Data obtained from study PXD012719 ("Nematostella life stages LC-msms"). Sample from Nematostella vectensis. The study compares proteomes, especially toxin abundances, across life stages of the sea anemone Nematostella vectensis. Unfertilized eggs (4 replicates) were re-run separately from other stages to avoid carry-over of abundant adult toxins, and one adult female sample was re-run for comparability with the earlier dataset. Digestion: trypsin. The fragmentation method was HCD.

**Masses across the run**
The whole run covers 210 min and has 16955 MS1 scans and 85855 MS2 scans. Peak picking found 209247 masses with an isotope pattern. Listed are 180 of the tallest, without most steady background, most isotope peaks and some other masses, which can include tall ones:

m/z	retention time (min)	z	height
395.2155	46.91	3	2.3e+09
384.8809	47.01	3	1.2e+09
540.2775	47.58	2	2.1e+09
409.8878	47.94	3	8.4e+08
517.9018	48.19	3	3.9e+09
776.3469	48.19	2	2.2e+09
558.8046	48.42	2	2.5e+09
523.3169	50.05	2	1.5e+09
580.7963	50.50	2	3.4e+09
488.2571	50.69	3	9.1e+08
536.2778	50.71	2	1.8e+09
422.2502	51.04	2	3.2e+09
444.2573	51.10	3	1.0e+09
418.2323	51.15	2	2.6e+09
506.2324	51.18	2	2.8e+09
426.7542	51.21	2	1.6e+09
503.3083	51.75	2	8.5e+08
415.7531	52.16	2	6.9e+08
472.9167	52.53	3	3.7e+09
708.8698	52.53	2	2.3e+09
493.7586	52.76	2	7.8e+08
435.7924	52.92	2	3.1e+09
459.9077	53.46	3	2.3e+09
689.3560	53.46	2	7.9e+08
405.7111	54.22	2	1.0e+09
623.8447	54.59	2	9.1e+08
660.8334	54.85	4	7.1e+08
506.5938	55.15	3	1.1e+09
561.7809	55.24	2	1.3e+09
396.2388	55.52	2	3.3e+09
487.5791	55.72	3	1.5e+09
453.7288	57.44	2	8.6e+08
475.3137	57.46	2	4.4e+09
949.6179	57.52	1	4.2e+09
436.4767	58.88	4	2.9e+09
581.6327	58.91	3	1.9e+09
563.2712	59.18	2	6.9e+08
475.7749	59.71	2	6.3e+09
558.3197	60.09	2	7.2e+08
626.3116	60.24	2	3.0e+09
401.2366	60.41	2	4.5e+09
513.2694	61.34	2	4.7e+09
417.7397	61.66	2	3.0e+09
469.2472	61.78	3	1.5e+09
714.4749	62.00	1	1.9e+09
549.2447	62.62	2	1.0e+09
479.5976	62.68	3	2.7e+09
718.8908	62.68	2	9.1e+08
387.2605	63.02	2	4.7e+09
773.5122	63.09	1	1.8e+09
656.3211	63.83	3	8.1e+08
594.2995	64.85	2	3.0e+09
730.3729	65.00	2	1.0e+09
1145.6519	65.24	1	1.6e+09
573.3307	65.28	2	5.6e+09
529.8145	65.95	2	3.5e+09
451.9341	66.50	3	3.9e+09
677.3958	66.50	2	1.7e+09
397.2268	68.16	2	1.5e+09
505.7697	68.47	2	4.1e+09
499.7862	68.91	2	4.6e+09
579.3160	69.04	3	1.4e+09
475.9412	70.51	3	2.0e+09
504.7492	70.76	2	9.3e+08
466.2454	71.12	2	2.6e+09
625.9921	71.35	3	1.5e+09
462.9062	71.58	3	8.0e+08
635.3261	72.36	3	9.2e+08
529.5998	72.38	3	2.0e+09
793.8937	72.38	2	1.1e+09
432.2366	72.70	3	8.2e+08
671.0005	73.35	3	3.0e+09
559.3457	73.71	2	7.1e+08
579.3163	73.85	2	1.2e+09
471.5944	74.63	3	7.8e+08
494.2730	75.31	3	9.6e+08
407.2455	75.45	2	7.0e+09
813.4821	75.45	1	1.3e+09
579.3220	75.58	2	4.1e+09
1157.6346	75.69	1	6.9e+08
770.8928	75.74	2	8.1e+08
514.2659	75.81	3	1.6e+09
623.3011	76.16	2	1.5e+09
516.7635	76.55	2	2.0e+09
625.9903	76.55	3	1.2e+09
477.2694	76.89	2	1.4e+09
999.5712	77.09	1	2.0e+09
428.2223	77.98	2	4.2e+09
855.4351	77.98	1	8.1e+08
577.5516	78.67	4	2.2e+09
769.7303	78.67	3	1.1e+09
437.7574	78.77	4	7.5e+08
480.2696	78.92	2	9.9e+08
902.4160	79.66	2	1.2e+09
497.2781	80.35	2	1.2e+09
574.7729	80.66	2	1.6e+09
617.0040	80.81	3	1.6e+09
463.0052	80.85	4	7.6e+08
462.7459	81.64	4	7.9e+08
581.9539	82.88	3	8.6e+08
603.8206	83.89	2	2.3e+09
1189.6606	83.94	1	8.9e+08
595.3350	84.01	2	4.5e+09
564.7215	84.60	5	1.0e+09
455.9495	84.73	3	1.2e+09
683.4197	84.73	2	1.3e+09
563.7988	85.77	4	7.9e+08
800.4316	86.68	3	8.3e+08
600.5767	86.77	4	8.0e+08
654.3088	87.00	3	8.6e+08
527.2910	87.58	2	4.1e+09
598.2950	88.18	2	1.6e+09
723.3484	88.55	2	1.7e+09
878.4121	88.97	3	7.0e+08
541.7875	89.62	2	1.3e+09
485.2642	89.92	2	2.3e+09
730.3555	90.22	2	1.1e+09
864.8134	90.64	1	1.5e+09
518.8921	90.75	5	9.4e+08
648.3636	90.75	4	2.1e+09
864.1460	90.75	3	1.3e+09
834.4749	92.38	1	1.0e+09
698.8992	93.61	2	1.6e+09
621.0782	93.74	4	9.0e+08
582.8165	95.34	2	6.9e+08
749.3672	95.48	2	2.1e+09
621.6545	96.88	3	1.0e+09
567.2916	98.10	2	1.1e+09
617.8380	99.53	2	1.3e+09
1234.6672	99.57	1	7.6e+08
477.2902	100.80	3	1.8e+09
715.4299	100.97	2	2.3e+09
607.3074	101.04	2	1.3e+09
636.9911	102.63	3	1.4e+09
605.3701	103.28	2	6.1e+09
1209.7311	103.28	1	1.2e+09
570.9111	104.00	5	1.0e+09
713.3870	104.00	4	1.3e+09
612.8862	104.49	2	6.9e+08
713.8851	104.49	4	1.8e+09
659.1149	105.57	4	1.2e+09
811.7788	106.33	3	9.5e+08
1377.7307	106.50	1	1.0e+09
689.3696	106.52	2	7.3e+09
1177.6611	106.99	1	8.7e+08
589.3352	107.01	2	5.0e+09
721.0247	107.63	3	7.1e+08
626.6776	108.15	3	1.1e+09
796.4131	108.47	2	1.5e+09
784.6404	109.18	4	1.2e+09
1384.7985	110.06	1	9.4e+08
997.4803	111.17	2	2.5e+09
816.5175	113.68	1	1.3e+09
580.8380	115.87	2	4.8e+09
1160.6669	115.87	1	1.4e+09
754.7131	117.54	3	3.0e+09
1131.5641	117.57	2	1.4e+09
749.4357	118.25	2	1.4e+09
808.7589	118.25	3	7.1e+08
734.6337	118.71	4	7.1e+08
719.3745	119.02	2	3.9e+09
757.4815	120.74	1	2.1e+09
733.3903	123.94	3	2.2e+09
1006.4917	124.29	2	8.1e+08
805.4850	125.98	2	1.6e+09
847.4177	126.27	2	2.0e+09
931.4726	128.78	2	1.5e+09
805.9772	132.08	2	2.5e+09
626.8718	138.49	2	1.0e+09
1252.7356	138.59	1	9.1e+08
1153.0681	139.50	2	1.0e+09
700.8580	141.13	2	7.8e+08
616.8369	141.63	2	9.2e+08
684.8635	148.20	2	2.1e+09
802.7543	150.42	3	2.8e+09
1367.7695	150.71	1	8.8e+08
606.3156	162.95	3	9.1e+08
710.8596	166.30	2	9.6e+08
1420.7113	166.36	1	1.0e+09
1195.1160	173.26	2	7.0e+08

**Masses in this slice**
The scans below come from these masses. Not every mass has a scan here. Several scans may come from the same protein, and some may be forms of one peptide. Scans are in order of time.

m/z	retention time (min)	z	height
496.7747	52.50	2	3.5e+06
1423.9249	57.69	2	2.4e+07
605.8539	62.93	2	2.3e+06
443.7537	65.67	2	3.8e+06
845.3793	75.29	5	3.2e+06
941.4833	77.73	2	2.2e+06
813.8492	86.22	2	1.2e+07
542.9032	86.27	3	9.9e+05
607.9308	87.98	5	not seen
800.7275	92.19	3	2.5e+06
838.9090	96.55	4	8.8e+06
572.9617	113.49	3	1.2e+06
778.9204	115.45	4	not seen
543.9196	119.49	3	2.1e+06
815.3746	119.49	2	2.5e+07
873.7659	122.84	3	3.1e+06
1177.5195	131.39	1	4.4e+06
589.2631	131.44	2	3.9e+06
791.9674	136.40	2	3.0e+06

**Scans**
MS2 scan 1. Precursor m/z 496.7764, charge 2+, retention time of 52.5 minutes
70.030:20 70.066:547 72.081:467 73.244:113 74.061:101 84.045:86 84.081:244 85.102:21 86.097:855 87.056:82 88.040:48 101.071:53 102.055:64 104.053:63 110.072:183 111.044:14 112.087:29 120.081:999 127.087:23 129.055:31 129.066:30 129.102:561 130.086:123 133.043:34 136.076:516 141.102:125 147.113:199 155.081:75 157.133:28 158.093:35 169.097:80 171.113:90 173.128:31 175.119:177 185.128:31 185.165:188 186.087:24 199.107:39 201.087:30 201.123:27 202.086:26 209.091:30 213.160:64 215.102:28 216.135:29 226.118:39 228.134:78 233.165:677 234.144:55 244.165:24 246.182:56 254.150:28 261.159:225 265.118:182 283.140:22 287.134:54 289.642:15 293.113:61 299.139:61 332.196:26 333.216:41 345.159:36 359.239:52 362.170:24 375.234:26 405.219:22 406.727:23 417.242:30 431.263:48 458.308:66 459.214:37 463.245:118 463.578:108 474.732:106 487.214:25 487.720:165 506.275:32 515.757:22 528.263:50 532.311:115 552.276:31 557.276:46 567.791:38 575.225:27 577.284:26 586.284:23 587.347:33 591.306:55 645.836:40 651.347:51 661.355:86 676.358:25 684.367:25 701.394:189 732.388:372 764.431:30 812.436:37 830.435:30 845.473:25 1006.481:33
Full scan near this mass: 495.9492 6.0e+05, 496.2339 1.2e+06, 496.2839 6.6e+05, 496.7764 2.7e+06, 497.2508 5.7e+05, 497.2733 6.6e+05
Candidate peptides:
  FLAETGQVK	0.99
Protein: TIR domain-containing protein (NEMVEDRAFT_v1g243976, A7SAI7)
Explained peaks: 120.081 is F immonium; 86.097 is L/I immonium; 233.165 is a2; 129.102 is y1-H2O; 72.081 is V immonium; 732.388 is y7; 84.081 is K-NH3 immonium; 261.159 is b2; 147.113 is y1; 130.086 is y1-NH3; 532.311 is y5; 74.061 is T immonium; 661.355 is y6; 84.045 is E-H2O immonium; 228.134 is internal QV; 102.055 is E immonium; 246.182 is y2; 287.134 is internal TGQ; 101.071 is Q immonium; 431.263 is y4; 158.093 is internal GQ-CO; 185.128 is internal LA; 201.087 is internal AE; 216.135 is y4^2+; 157.133 is internal LA-CO; 332.196 is b3; 845.473 is y8; 186.087 is internal GQ

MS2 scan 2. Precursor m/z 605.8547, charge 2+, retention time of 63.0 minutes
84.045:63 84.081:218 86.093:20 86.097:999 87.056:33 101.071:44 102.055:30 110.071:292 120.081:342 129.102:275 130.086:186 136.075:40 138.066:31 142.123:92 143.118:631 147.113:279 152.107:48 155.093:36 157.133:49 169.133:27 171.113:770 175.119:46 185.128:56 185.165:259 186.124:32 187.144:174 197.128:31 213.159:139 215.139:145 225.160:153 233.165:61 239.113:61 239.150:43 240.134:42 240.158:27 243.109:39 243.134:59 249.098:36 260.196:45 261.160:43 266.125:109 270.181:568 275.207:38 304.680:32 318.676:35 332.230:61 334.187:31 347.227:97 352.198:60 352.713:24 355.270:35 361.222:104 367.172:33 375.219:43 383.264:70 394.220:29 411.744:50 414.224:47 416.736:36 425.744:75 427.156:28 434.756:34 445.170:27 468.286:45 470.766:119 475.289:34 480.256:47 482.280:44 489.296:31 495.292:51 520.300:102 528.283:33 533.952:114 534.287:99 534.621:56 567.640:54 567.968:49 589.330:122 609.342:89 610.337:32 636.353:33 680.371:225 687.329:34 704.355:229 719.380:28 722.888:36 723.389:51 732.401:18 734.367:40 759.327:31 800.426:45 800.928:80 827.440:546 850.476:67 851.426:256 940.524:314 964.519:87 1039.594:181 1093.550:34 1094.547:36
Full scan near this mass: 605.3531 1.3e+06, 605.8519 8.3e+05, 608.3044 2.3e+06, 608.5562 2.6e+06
Candidate peptides:
  AVVLFANYGKK with an M+1 precursor	0.99
Protein: TIR domain-containing protein (NEMVEDRAFT_v1g243976, A7SAI7)
Explained peaks: 86.097 is L/I immonium; 171.113 is b2; 143.118 is a2; 270.181 is b3; 827.440 is y7; 120.081 is F immonium; 940.524 is y8; 147.113 is y1; 129.102 is y1-H2O; 185.165 is internal VL-CO; 680.371 is y6; 84.081 is K-NH3 immonium; 130.086 is y1-NH3; 1039.594 is y9; 213.159 is internal VL; 470.766 is y8^2+; 520.300 is y9^2+; 383.264 is b4; 233.165 is internal LF-CO; 332.230 is y3; 495.292 is y4; 414.224 is y7^2+; 261.160 is internal LF; 136.075 is Y immonium; 275.207 is y2; 355.270 is a4; 87.056 is N immonium; 186.124 is internal GK

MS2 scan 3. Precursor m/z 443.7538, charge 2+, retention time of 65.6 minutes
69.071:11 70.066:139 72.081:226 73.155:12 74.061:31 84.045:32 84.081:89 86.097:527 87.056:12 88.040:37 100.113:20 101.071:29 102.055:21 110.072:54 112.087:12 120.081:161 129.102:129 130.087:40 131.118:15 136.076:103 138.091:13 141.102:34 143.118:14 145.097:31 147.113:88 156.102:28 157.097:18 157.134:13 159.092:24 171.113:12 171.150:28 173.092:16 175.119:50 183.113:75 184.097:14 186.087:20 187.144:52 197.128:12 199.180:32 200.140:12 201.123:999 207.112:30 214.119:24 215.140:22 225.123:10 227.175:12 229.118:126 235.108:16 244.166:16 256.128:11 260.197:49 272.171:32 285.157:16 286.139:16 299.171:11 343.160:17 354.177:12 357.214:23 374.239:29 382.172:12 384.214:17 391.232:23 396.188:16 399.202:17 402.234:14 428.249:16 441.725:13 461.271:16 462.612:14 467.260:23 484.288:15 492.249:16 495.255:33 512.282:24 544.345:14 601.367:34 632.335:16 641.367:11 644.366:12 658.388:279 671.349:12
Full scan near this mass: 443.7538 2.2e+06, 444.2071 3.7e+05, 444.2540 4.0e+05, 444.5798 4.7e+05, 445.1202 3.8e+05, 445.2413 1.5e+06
Candidate peptides:
  DLGGVANLK	0.99
Protein: ADP-ribosylhydrolase ARH1 (NEMVEDRAFT_v1g235880, A7SS51)
Explained peaks: 201.123 is a2; 86.097 is L/I immonium; 658.388 is y7; 72.081 is V immonium; 129.102 is y1-H2O; 229.118 is b2; 84.081 is K-NH3 immonium; 147.113 is y1; 260.197 is y2; 130.087 is y1-NH3; 88.040 is a1; 601.367 is y6; 495.255 is b6-H2O; 374.239 is y3; 214.119 is internal GGV; 357.214 is y3-NH3; 186.087 is internal AN; 157.097 is internal GV; 343.160 is b4; 286.139 is b3; 428.249 is y4-NH3; 285.157 is internal VAN; 143.118 is internal LG-CO; 544.345 is y5; 171.113 is internal LG; 87.056 is N immonium; 299.171 is internal ANL; 641.367 is y7-NH3

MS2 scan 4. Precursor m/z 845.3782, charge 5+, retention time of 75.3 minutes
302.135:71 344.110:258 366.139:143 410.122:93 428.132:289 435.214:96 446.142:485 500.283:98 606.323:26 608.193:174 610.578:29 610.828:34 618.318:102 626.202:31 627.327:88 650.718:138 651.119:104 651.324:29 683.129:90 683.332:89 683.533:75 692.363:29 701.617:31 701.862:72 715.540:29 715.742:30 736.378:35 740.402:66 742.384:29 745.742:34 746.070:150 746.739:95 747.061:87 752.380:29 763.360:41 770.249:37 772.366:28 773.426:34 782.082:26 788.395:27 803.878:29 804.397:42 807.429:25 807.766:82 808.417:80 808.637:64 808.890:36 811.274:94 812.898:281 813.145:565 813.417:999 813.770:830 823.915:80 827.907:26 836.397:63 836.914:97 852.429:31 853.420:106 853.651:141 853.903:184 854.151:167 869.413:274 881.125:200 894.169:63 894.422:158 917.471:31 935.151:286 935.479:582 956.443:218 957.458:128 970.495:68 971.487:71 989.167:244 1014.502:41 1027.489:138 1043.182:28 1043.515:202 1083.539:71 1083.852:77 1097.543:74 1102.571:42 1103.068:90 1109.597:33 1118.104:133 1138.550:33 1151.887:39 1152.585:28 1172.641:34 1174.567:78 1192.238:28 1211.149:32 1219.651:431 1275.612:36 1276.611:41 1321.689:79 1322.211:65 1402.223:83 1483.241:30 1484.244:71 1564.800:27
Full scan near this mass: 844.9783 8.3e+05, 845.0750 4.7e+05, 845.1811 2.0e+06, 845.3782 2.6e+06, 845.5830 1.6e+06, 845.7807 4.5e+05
Candidate peptides: no confident match

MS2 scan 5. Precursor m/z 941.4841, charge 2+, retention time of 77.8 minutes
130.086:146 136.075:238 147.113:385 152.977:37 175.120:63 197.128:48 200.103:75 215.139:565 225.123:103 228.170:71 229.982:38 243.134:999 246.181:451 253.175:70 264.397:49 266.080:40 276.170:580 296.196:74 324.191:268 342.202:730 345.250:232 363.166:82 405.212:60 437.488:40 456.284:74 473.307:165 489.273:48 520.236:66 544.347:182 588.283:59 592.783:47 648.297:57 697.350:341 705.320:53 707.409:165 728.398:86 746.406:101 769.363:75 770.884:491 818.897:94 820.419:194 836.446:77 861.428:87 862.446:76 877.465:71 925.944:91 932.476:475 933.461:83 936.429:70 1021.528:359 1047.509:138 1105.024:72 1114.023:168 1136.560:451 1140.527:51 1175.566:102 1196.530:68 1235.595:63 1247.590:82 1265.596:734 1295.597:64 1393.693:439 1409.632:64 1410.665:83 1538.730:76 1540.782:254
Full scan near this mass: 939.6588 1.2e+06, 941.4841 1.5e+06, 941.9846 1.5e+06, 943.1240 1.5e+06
Candidate peptides:
  ELVFKEDGQEYAQVVK	0.99
Protein: Eukaryotic translation initiation factor 4C (NEMVEDRAFT_v1g193909, A7SV47)
Explained peaks: 243.134 is b2; 1265.596 is y11; 342.202 is b3; 276.170 is internal FK; 215.139 is a2; 770.884 is y13^2+; 932.476 is prec-H2O^2+; 246.181 is y2; 1136.560 is y10; 1393.693 is y12; 147.113 is y1; 1021.528 is y9; 697.350 is y12^2+; 324.191 is b3-H2O; 1540.782 is y13; 136.075 is Y immonium; 345.250 is y3; 820.419 is y14^2+; 544.347 is y5; 707.409 is y6; 473.307 is y4; 130.086 is y1-NH3; 225.123 is b2-H2O; 1175.566 is b10; 746.406 is b6; 818.897 is b14^2+; 861.428 is b7; 728.398 is b6-H2O; 1247.590 is y11-H2O; 363.166 is internal YAQ; 836.446 is y7; 200.103 is internal AQ; 769.363 is b13^2+; 456.284 is y4-NH3; 228.170 is y2-H2O; 520.236 is internal FKED; 405.212 is internal FKE; 588.283 is b10^2+; 489.273 is b4

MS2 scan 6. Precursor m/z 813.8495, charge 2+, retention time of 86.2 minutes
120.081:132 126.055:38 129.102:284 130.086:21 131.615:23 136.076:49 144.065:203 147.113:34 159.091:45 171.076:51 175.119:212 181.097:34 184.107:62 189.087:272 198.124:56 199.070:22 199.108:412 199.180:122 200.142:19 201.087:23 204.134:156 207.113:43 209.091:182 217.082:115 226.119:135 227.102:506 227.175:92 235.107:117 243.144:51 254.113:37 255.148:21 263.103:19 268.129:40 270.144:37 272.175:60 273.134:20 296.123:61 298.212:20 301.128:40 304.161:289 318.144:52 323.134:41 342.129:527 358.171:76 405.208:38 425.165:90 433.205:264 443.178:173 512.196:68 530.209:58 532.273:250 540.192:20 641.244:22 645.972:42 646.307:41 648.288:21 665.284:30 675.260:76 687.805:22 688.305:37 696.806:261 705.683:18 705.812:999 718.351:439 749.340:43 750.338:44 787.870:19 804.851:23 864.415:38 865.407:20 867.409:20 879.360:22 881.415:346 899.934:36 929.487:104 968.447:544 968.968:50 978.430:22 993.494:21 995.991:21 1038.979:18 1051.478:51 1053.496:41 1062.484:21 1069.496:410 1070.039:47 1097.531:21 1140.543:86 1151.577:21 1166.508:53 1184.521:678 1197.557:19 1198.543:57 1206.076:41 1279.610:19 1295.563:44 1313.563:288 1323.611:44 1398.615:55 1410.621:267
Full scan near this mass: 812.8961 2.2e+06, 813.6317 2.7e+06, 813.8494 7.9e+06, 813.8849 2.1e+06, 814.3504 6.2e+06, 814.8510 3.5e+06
Candidate peptides:
  DTPEDTSYWVEER	0.99
Protein: TIR domain-containing protein (NEMVEDRAFT_v1g243976, A7SAI7)
Explained peaks: 705.812 is y11^2+; 1184.521 is y9; 968.447 is y7; 342.129 is internal PED; 227.102 is internal PE; 718.351 is y5; 199.108 is internal TP; 1069.496 is y8; 881.415 is y6; 304.161 is y2; 1313.563 is y10; 189.087 is a2; 1410.621 is y11; 433.205 is y3; 696.806 is y11-H2O^2+; 532.273 is y4; 175.119 is y1; 209.091 is internal PE-H2O; 443.178 is b4; 217.082 is b2; 425.165 is b4-H2O; 296.123 is b3-H2O; 530.209 is internal PEDTS; 1166.508 is y9-H2O; 1051.478 is y8-H2O; 136.076 is Y immonium; 159.091 is W immonium; 1295.563 is y10-H2O; 181.097 is internal TP-H2O; 804.851 is prec-H2O^2+; 199.070 is b2-H2O; 641.244 is b6-H2O; 540.192 is b5-H2O

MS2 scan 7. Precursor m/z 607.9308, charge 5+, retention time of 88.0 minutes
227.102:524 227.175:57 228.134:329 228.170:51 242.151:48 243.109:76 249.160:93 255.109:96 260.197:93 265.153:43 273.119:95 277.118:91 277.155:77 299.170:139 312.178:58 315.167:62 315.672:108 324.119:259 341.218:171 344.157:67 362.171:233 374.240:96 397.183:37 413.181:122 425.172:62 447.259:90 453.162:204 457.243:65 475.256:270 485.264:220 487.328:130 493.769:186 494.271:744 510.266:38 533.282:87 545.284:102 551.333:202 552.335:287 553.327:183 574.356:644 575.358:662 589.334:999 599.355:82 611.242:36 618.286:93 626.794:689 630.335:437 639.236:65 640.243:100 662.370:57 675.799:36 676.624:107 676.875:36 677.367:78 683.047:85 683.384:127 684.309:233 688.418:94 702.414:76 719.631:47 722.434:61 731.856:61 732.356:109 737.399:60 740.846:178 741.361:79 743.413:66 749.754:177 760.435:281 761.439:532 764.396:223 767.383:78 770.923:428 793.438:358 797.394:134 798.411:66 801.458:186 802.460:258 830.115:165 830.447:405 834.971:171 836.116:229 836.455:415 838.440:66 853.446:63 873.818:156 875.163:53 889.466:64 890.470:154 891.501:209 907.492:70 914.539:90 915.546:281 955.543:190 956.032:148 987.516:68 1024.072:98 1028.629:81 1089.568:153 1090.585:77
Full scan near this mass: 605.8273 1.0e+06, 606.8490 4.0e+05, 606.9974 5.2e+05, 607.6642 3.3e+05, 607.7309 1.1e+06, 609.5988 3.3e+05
Candidate peptides:
  AAGNTLQMSIHQLKPGRPGGYIIPFNPR with an M+2 precursor	0.99
Protein: a variant or close relative of ADP-ribosylhydrolase ARH1 (NEMVEDRAFT_v1g235880, A7SS51)
Explained peaks: 630.335 is y5; 770.923 is y14^2+; 836.455 is y22^3+ iso1; 793.438 is y21^3+; 836.116 is y22^3+; 764.396 is b22^3+; 891.501 is y16^2+; 955.543 is y17^2+; 749.754 is y20^3+; 834.971 is y15^2+; 873.818 is y23^3+; 1089.568 is b21^2+; 683.384 is y18^3+ iso1; 315.672 is y5^2+; 1024.072 is y18^2+; 618.286 is b12-NH3^2+; 533.282 is y4; 683.047 is y18^3+; 907.492 is y24^3+; 743.413 is y6; 510.266 is b6-H2O; 397.183 is b5-H2O

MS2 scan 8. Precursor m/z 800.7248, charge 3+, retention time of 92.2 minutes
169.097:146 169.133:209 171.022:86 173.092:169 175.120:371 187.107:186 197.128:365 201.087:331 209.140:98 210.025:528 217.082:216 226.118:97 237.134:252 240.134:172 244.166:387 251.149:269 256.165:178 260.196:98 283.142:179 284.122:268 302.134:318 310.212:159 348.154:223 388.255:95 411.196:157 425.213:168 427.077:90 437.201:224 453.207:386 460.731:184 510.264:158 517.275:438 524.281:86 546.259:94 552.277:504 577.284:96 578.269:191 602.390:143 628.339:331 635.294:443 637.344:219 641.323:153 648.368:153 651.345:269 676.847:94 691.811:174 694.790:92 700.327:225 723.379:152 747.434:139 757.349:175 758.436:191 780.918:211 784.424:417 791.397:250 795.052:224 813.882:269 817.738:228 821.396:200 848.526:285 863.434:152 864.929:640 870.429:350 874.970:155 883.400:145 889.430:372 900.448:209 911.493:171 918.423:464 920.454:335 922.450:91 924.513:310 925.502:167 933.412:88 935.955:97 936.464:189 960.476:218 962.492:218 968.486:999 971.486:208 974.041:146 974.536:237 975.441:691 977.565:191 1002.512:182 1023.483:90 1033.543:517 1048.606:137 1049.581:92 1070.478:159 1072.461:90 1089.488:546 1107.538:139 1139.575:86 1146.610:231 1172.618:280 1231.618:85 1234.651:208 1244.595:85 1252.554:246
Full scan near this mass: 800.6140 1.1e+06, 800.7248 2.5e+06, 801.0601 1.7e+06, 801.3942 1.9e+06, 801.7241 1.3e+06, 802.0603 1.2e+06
Candidate peptides:
  VSDYPVILSLENHC[+57.0215]NIENQR	0.99
Protein: Phosphoinositide phospholipase C (NEMVEDRAFT_v1g114299, A7SDH9)
Explained peaks: 968.486 is y16^2+; 175.120 is y1; 870.429 is y14^2+; 302.134 is b3; 813.882 is y13^2+; 284.122 is b3-H2O; 974.536 is b9; 795.052 is prec-NH3^3+; 187.107 is b2; 757.349 is y12^2+; 1070.478 is y8; 169.097 is b2-H2O; 1107.538 is y18^2+; 546.259 is y4; 933.412 is y7
Probably mixed in: RFPEVDMSQATHIHDWYLR (3+), giving 637.344 is y4; 889.430 is y6; 1002.512 is y7; 1139.575 is y8

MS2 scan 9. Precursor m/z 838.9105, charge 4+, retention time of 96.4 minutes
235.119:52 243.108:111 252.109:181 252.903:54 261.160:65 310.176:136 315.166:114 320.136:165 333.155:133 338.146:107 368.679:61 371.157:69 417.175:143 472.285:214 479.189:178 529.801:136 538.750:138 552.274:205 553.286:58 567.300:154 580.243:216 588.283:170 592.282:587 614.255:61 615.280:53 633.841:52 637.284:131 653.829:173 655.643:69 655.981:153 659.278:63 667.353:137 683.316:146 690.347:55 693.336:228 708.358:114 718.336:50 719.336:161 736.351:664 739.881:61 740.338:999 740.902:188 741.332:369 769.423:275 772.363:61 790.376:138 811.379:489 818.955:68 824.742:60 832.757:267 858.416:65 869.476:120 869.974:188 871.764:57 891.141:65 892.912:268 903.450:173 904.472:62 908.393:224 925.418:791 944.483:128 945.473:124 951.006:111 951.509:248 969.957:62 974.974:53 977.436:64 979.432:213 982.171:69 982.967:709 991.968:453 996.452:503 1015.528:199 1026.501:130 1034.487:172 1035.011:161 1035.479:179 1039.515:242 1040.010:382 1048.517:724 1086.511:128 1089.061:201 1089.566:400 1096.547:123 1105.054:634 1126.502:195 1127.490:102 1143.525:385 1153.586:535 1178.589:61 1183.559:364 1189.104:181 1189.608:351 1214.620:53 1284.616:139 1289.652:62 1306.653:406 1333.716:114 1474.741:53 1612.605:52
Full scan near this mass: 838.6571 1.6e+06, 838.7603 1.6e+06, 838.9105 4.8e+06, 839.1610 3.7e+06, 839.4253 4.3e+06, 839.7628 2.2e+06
Candidate peptides: no reliable match

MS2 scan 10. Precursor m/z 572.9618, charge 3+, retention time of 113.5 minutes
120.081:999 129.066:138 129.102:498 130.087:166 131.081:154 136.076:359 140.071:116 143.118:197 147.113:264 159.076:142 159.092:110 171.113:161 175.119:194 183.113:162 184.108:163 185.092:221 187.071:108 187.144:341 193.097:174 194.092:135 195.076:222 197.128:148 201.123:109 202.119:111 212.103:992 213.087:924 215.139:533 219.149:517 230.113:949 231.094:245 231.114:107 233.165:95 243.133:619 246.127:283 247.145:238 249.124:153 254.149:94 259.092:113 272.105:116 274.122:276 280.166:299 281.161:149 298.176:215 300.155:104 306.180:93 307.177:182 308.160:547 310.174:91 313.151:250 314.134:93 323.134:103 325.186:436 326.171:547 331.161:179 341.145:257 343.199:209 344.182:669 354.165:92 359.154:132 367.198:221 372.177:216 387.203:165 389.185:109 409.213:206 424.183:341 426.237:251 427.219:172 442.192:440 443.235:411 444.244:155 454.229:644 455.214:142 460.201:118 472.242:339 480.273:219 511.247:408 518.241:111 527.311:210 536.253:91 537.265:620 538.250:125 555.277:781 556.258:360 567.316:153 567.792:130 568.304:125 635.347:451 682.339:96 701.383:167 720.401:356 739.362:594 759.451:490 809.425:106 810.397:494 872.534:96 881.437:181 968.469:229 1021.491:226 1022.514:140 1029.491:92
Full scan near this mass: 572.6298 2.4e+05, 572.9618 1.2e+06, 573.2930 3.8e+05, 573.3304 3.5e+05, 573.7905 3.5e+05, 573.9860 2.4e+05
Candidate peptides:
  FVASMVLSAAGDSLGYK with an M+1 precursor	0.99
Protein: ADP-ribosylhydrolase ARH1 (NEMVEDRAFT_v1g235880, A7SS51)
Explained peaks: 120.081 is F immonium; 739.362 is y7; 219.149 is a2; 129.102 is y1-H2O; 810.397 is y8; 136.076 is Y immonium; 147.113 is y1; 247.145 is b2; 968.469 is y10; 367.198 is y3; 881.437 is y9; 130.087 is y1-NH3; 387.203 is b4-H2O; 567.316 is y5; 518.241 is b5-H2O; 682.339 is y6; 536.253 is b5; 310.174 is y2

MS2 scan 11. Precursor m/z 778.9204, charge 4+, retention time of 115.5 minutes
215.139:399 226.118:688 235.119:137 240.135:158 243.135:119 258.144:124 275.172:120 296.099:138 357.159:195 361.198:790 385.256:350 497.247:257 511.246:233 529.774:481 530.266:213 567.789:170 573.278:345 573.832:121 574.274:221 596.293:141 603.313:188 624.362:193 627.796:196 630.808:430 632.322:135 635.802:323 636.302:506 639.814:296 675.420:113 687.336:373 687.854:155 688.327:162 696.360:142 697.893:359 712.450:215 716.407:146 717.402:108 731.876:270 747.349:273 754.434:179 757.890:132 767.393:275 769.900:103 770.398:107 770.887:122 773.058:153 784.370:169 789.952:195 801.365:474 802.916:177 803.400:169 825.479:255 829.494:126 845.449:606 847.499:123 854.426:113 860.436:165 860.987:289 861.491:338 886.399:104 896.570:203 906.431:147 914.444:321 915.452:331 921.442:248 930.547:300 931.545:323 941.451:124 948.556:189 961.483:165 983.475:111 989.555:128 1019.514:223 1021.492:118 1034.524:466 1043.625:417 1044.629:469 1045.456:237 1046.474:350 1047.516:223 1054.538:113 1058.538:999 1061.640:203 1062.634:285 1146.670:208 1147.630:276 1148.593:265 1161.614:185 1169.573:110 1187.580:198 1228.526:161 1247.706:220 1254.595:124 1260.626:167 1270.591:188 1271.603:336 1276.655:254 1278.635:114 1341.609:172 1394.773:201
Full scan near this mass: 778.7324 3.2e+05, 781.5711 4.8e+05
Candidate peptides:
  ITHNHPTGYLGSLAAALFTSYAIQAKPIR with an M+1 precursor	0.99
Protein: ADP-ribosylhydrolase ARH1 (NEMVEDRAFT_v1g235880, A7SS51)
Explained peaks: 630.808 is b12-H2O^2+; 215.139 is b2; 697.893 is y12^2+; 385.256 is y3; 861.491 is y16^2+ iso1; 639.814 is b12^2+; 860.987 is y16^2+; 1147.630 is y22-NH3^2+; 767.393 is b15^2+; 731.876 is b14^2+; 825.479 is y15^2+; 511.246 is b9^2+; 1247.706 is y11; 712.450 is y6; 1146.670 is y10; 896.570 is y8; 1394.773 is y12; 789.952 is y14^2+; 624.362 is y11^2+; 754.434 is y13^2+; 802.916 is b16^2+; 567.789 is b10^2+; 784.370 is b7-NH3; 1260.626 is b12-H2O; 240.135 is internal LGS-H2O; 687.854 is b13-NH3^2+; 696.360 is b13^2+; 596.293 is b11^2+; 989.555 is y19^2+; 258.144 is internal LGS; 573.832 is y10^2+; 1021.492 is b9; 1278.635 is b12

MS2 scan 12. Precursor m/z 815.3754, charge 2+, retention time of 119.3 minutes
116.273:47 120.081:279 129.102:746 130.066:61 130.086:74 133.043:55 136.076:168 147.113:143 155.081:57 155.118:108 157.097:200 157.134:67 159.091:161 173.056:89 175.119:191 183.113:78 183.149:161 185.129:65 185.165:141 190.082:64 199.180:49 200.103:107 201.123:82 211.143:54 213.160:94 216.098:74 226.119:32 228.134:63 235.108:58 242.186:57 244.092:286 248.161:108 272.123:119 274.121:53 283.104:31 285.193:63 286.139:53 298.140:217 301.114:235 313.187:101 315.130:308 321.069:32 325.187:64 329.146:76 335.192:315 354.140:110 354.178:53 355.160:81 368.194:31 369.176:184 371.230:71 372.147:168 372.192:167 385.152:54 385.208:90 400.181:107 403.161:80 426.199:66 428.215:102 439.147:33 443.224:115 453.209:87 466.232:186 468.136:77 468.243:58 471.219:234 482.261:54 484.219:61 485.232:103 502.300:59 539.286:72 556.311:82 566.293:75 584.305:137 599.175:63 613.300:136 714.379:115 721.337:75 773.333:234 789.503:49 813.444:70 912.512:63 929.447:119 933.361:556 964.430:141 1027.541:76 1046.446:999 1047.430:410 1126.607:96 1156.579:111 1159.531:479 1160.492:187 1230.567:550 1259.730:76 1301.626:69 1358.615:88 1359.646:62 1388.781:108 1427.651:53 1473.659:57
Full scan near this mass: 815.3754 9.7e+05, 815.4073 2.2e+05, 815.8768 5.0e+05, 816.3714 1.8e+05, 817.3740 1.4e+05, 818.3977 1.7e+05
Candidate peptides:
  GVDGAAILC[+57.0215]C[+57.0215]FMSTK	0.99
Protein: TIR domain-containing protein (NEMVEDRAFT_v1g243976, A7SAI7)
Explained peaks: 1046.446 is y8; 129.102 is a2; 933.361 is y7; 1230.567 is y10; 1159.531 is y9; 335.192 is y3; 315.130 is internal DGAA; 244.092 is internal DGA; 120.081 is F immonium; 471.219 is b6; 773.333 is y6; 157.097 is b2; 466.232 is y4; 147.113 is y1; 584.305 is b7; 613.300 is y5; 272.123 is b3; 443.224 is a6; 248.161 is y2; 400.181 is b5; 200.103 is internal GAA; 313.187 is internal GAAI; 173.056 is internal DG; 1358.615 is y12; 453.209 is b6-H2O; 556.311 is a7; 468.136 is internal C[+57.0215]C[+57.0215]F; 329.146 is b4; 566.293 is b7-H2O; 130.086 is y1-NH3; 157.134 is internal AI-CO; 185.129 is internal AI; 599.175 is internal C[+57.0215]C[+57.0215]FM; 1473.659 is y13; 133.043 is C(cam) immonium; 274.121 is internal LC[+57.0215]; 439.147 is internal C[+57.0215]FM; 321.069 is internal C[+57.0215]C[+57.0215]

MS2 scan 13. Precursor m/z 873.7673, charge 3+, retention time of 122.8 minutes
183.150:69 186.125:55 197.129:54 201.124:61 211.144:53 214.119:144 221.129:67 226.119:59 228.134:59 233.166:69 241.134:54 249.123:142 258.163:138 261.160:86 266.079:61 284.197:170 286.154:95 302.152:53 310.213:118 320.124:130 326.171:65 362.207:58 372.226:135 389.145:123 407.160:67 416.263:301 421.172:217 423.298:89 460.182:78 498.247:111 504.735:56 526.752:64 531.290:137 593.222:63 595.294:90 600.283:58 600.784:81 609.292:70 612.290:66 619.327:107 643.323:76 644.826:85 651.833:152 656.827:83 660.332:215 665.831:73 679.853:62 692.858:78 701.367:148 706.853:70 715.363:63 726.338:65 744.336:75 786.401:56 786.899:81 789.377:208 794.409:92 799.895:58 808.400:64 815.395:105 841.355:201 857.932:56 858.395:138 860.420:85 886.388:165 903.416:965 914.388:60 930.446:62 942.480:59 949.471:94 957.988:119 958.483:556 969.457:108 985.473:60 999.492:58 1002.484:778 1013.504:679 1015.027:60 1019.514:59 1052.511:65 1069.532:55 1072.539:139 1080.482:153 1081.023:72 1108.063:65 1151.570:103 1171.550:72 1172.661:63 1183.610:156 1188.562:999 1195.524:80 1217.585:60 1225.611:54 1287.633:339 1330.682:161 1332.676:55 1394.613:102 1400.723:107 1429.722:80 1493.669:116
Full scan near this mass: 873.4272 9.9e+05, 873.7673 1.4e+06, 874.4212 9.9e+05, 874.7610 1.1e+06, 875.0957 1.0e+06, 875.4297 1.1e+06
Candidate peptides: unknown

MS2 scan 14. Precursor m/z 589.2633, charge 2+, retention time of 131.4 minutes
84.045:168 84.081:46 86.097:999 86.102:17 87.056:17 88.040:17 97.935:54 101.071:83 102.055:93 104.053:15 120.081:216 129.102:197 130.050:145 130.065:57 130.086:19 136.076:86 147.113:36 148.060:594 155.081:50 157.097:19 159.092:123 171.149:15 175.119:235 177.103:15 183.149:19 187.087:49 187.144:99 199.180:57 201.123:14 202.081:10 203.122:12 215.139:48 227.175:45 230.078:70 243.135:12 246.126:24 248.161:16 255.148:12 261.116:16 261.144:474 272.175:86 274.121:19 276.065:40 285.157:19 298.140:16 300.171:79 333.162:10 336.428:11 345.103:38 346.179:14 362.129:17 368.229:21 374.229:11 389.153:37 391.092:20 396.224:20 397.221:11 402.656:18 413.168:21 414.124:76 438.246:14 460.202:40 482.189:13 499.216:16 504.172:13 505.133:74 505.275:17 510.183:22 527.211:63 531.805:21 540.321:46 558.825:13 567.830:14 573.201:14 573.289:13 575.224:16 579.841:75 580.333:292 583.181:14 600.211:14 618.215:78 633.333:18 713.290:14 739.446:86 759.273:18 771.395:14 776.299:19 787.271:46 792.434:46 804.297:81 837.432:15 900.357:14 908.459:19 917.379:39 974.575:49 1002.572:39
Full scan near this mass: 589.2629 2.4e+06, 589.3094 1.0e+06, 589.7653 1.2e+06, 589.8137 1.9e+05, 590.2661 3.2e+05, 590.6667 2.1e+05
Candidate peptides:
  NDDC[+57.0215]IWILE	0.99
Protein: TIR domain-containing protein (NEMVEDRAFT_v1g243976, A7SAI7)
Explained peaks: 86.097 is L/I immonium; 148.060 is y1; 261.144 is y2; 84.045 is E-H2O immonium; 130.050 is y1-H2O; 159.092 is W immonium; 102.055 is E immonium; 272.175 is internal IW-CO; 804.297 is b6; 300.171 is internal IW; 618.215 is b5; 505.133 is b4; 230.078 is b2; 199.180 is internal IL-CO; 787.271 is b6-NH3; 227.175 is internal IL; 276.065 is internal DC[+57.0215]; 460.202 is internal C[+57.0215]IW; 917.379 is b7; 345.103 is b3; 246.126 is internal C[+57.0215]I-CO; 391.092 is internal DDC[+57.0215]; 274.121 is internal C[+57.0215]I; 776.299 is a6; 88.040 is D immonium; 87.056 is a1; 575.224 is internal DC[+57.0215]IW; 900.357 is b7-NH3; 600.211 is b5-H2O; 573.289 is internal C[+57.0215]IWI; 504.172 is internal DDC[+57.0215]I; 243.135 is y2-H2O; 374.229 is y3; 202.081 is a2

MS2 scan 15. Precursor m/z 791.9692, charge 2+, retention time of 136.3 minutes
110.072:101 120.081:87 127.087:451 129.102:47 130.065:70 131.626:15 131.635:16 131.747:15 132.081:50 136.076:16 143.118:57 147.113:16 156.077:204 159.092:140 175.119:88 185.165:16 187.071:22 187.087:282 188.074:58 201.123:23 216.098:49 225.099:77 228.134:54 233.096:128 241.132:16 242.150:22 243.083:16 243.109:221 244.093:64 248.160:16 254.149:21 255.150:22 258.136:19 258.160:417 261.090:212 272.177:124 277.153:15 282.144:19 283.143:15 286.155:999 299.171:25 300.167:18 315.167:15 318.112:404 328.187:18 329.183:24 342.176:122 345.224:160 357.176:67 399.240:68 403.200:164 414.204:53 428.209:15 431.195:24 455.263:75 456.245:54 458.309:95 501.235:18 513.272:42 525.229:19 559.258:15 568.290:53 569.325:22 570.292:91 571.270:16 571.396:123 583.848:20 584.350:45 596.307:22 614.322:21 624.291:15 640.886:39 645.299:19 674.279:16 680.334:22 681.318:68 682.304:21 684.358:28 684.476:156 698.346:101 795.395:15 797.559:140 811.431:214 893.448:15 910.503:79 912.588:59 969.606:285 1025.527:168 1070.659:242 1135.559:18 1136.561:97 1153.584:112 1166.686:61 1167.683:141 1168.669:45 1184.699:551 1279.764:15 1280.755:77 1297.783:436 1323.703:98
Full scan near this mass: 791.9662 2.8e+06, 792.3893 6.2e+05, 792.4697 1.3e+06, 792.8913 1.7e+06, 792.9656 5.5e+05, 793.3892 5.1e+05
Candidate peptides:
  VWINTGDIILLGLR	0.99
Protein: Eukaryotic translation initiation factor 4C (NEMVEDRAFT_v1g193909, A7SV47)
Explained peaks: 286.155 is b2; 1184.699 is y11; 1297.783 is y12; 258.160 is a2; 969.606 is y9; 1070.659 is y10; 345.224 is y3; 684.476 is y6; 1167.683 is y11-NH3; 797.559 is y7; 159.092 is W immonium; 571.396 is y5; 458.309 is y4; 175.119 is y1; 1280.755 is y12-NH3; 399.240 is b3; 1166.686 is y11-H2O; 912.588 is y8; 228.134 is internal IN; 216.098 is internal NT; 640.886 is y12-NH3^2+; 329.183 is internal INT; 583.848 is y11-H2O^2+; 1279.764 is y12-H2O

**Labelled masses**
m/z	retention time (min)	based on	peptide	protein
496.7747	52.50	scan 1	FLAETGQVK	TIR domain-containing protein (A7SAI7)
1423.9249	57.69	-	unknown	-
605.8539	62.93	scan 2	AVVLFANYGKK with an M+1 precursor	TIR domain-containing protein (A7SAI7)
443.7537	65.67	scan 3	DLGGVANLK	ADP-ribosylhydrolase ARH1 (A7SS51)
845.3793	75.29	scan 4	unknown	-
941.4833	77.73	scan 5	ELVFKEDGQEYAQVVK	Eukaryotic translation initiation factor 4C (A7SV47)
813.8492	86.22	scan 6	DTPEDTSYWVEER	TIR domain-containing protein (A7SAI7)
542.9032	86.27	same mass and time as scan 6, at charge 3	DTPEDTSYWVEER	TIR domain-containing protein (A7SAI7)
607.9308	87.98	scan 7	AAGNTLQMSIHQLKPGRPGGYIIPFNPR with an M+2 precursor	a variant or close relative of ADP-ribosylhydrolase ARH1 (A7SS51)
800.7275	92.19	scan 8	VSDYPVILSLENHC[+57.0215]NIENQR	Phosphoinositide phospholipase C (A7SDH9)
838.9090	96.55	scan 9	unknown	-
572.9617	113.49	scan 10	FVASMVLSAAGDSLGYK with an M+1 precursor	ADP-ribosylhydrolase ARH1 (A7SS51)
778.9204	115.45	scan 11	ITHNHPTGYLGSLAAALFTSYAIQAKPIR with an M+1 precursor	ADP-ribosylhydrolase ARH1 (A7SS51)
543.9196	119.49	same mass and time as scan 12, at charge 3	GVDGAAILC[+57.0215]C[+57.0215]FMSTK	TIR domain-containing protein (A7SAI7)
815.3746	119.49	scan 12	GVDGAAILC[+57.0215]C[+57.0215]FMSTK	TIR domain-containing protein (A7SAI7)
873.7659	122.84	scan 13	unknown	-
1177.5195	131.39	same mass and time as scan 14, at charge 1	NDDC[+57.0215]IWILE	TIR domain-containing protein (A7SAI7)
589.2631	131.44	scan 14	NDDC[+57.0215]IWILE	TIR domain-containing protein (A7SAI7)
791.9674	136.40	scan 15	VWINTGDIILLGLR	Eukaryotic translation initiation factor 4C (A7SV47)

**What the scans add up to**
- Scans 1, 2, 6, 12 and 14: 5 peptides of TIR domain-containing protein (NEMVEDRAFT_v1g243976, A7SAI7). These scans cover residues 49-63, 180-188, 203-215, 269-279 and 295-303 of its 303 residues.
- Scans 3, 7, 10 and 11: 4 peptides of ADP-ribosylhydrolase ARH1 (NEMVEDRAFT_v1g235880, A7SS51) or of its close relatives.
- Scans 5 and 15: 2 peptides of Eukaryotic translation initiation factor 4C (NEMVEDRAFT_v1g193909, A7SV47). These scans cover residues 25-40 and 69-82 of its 147 residues.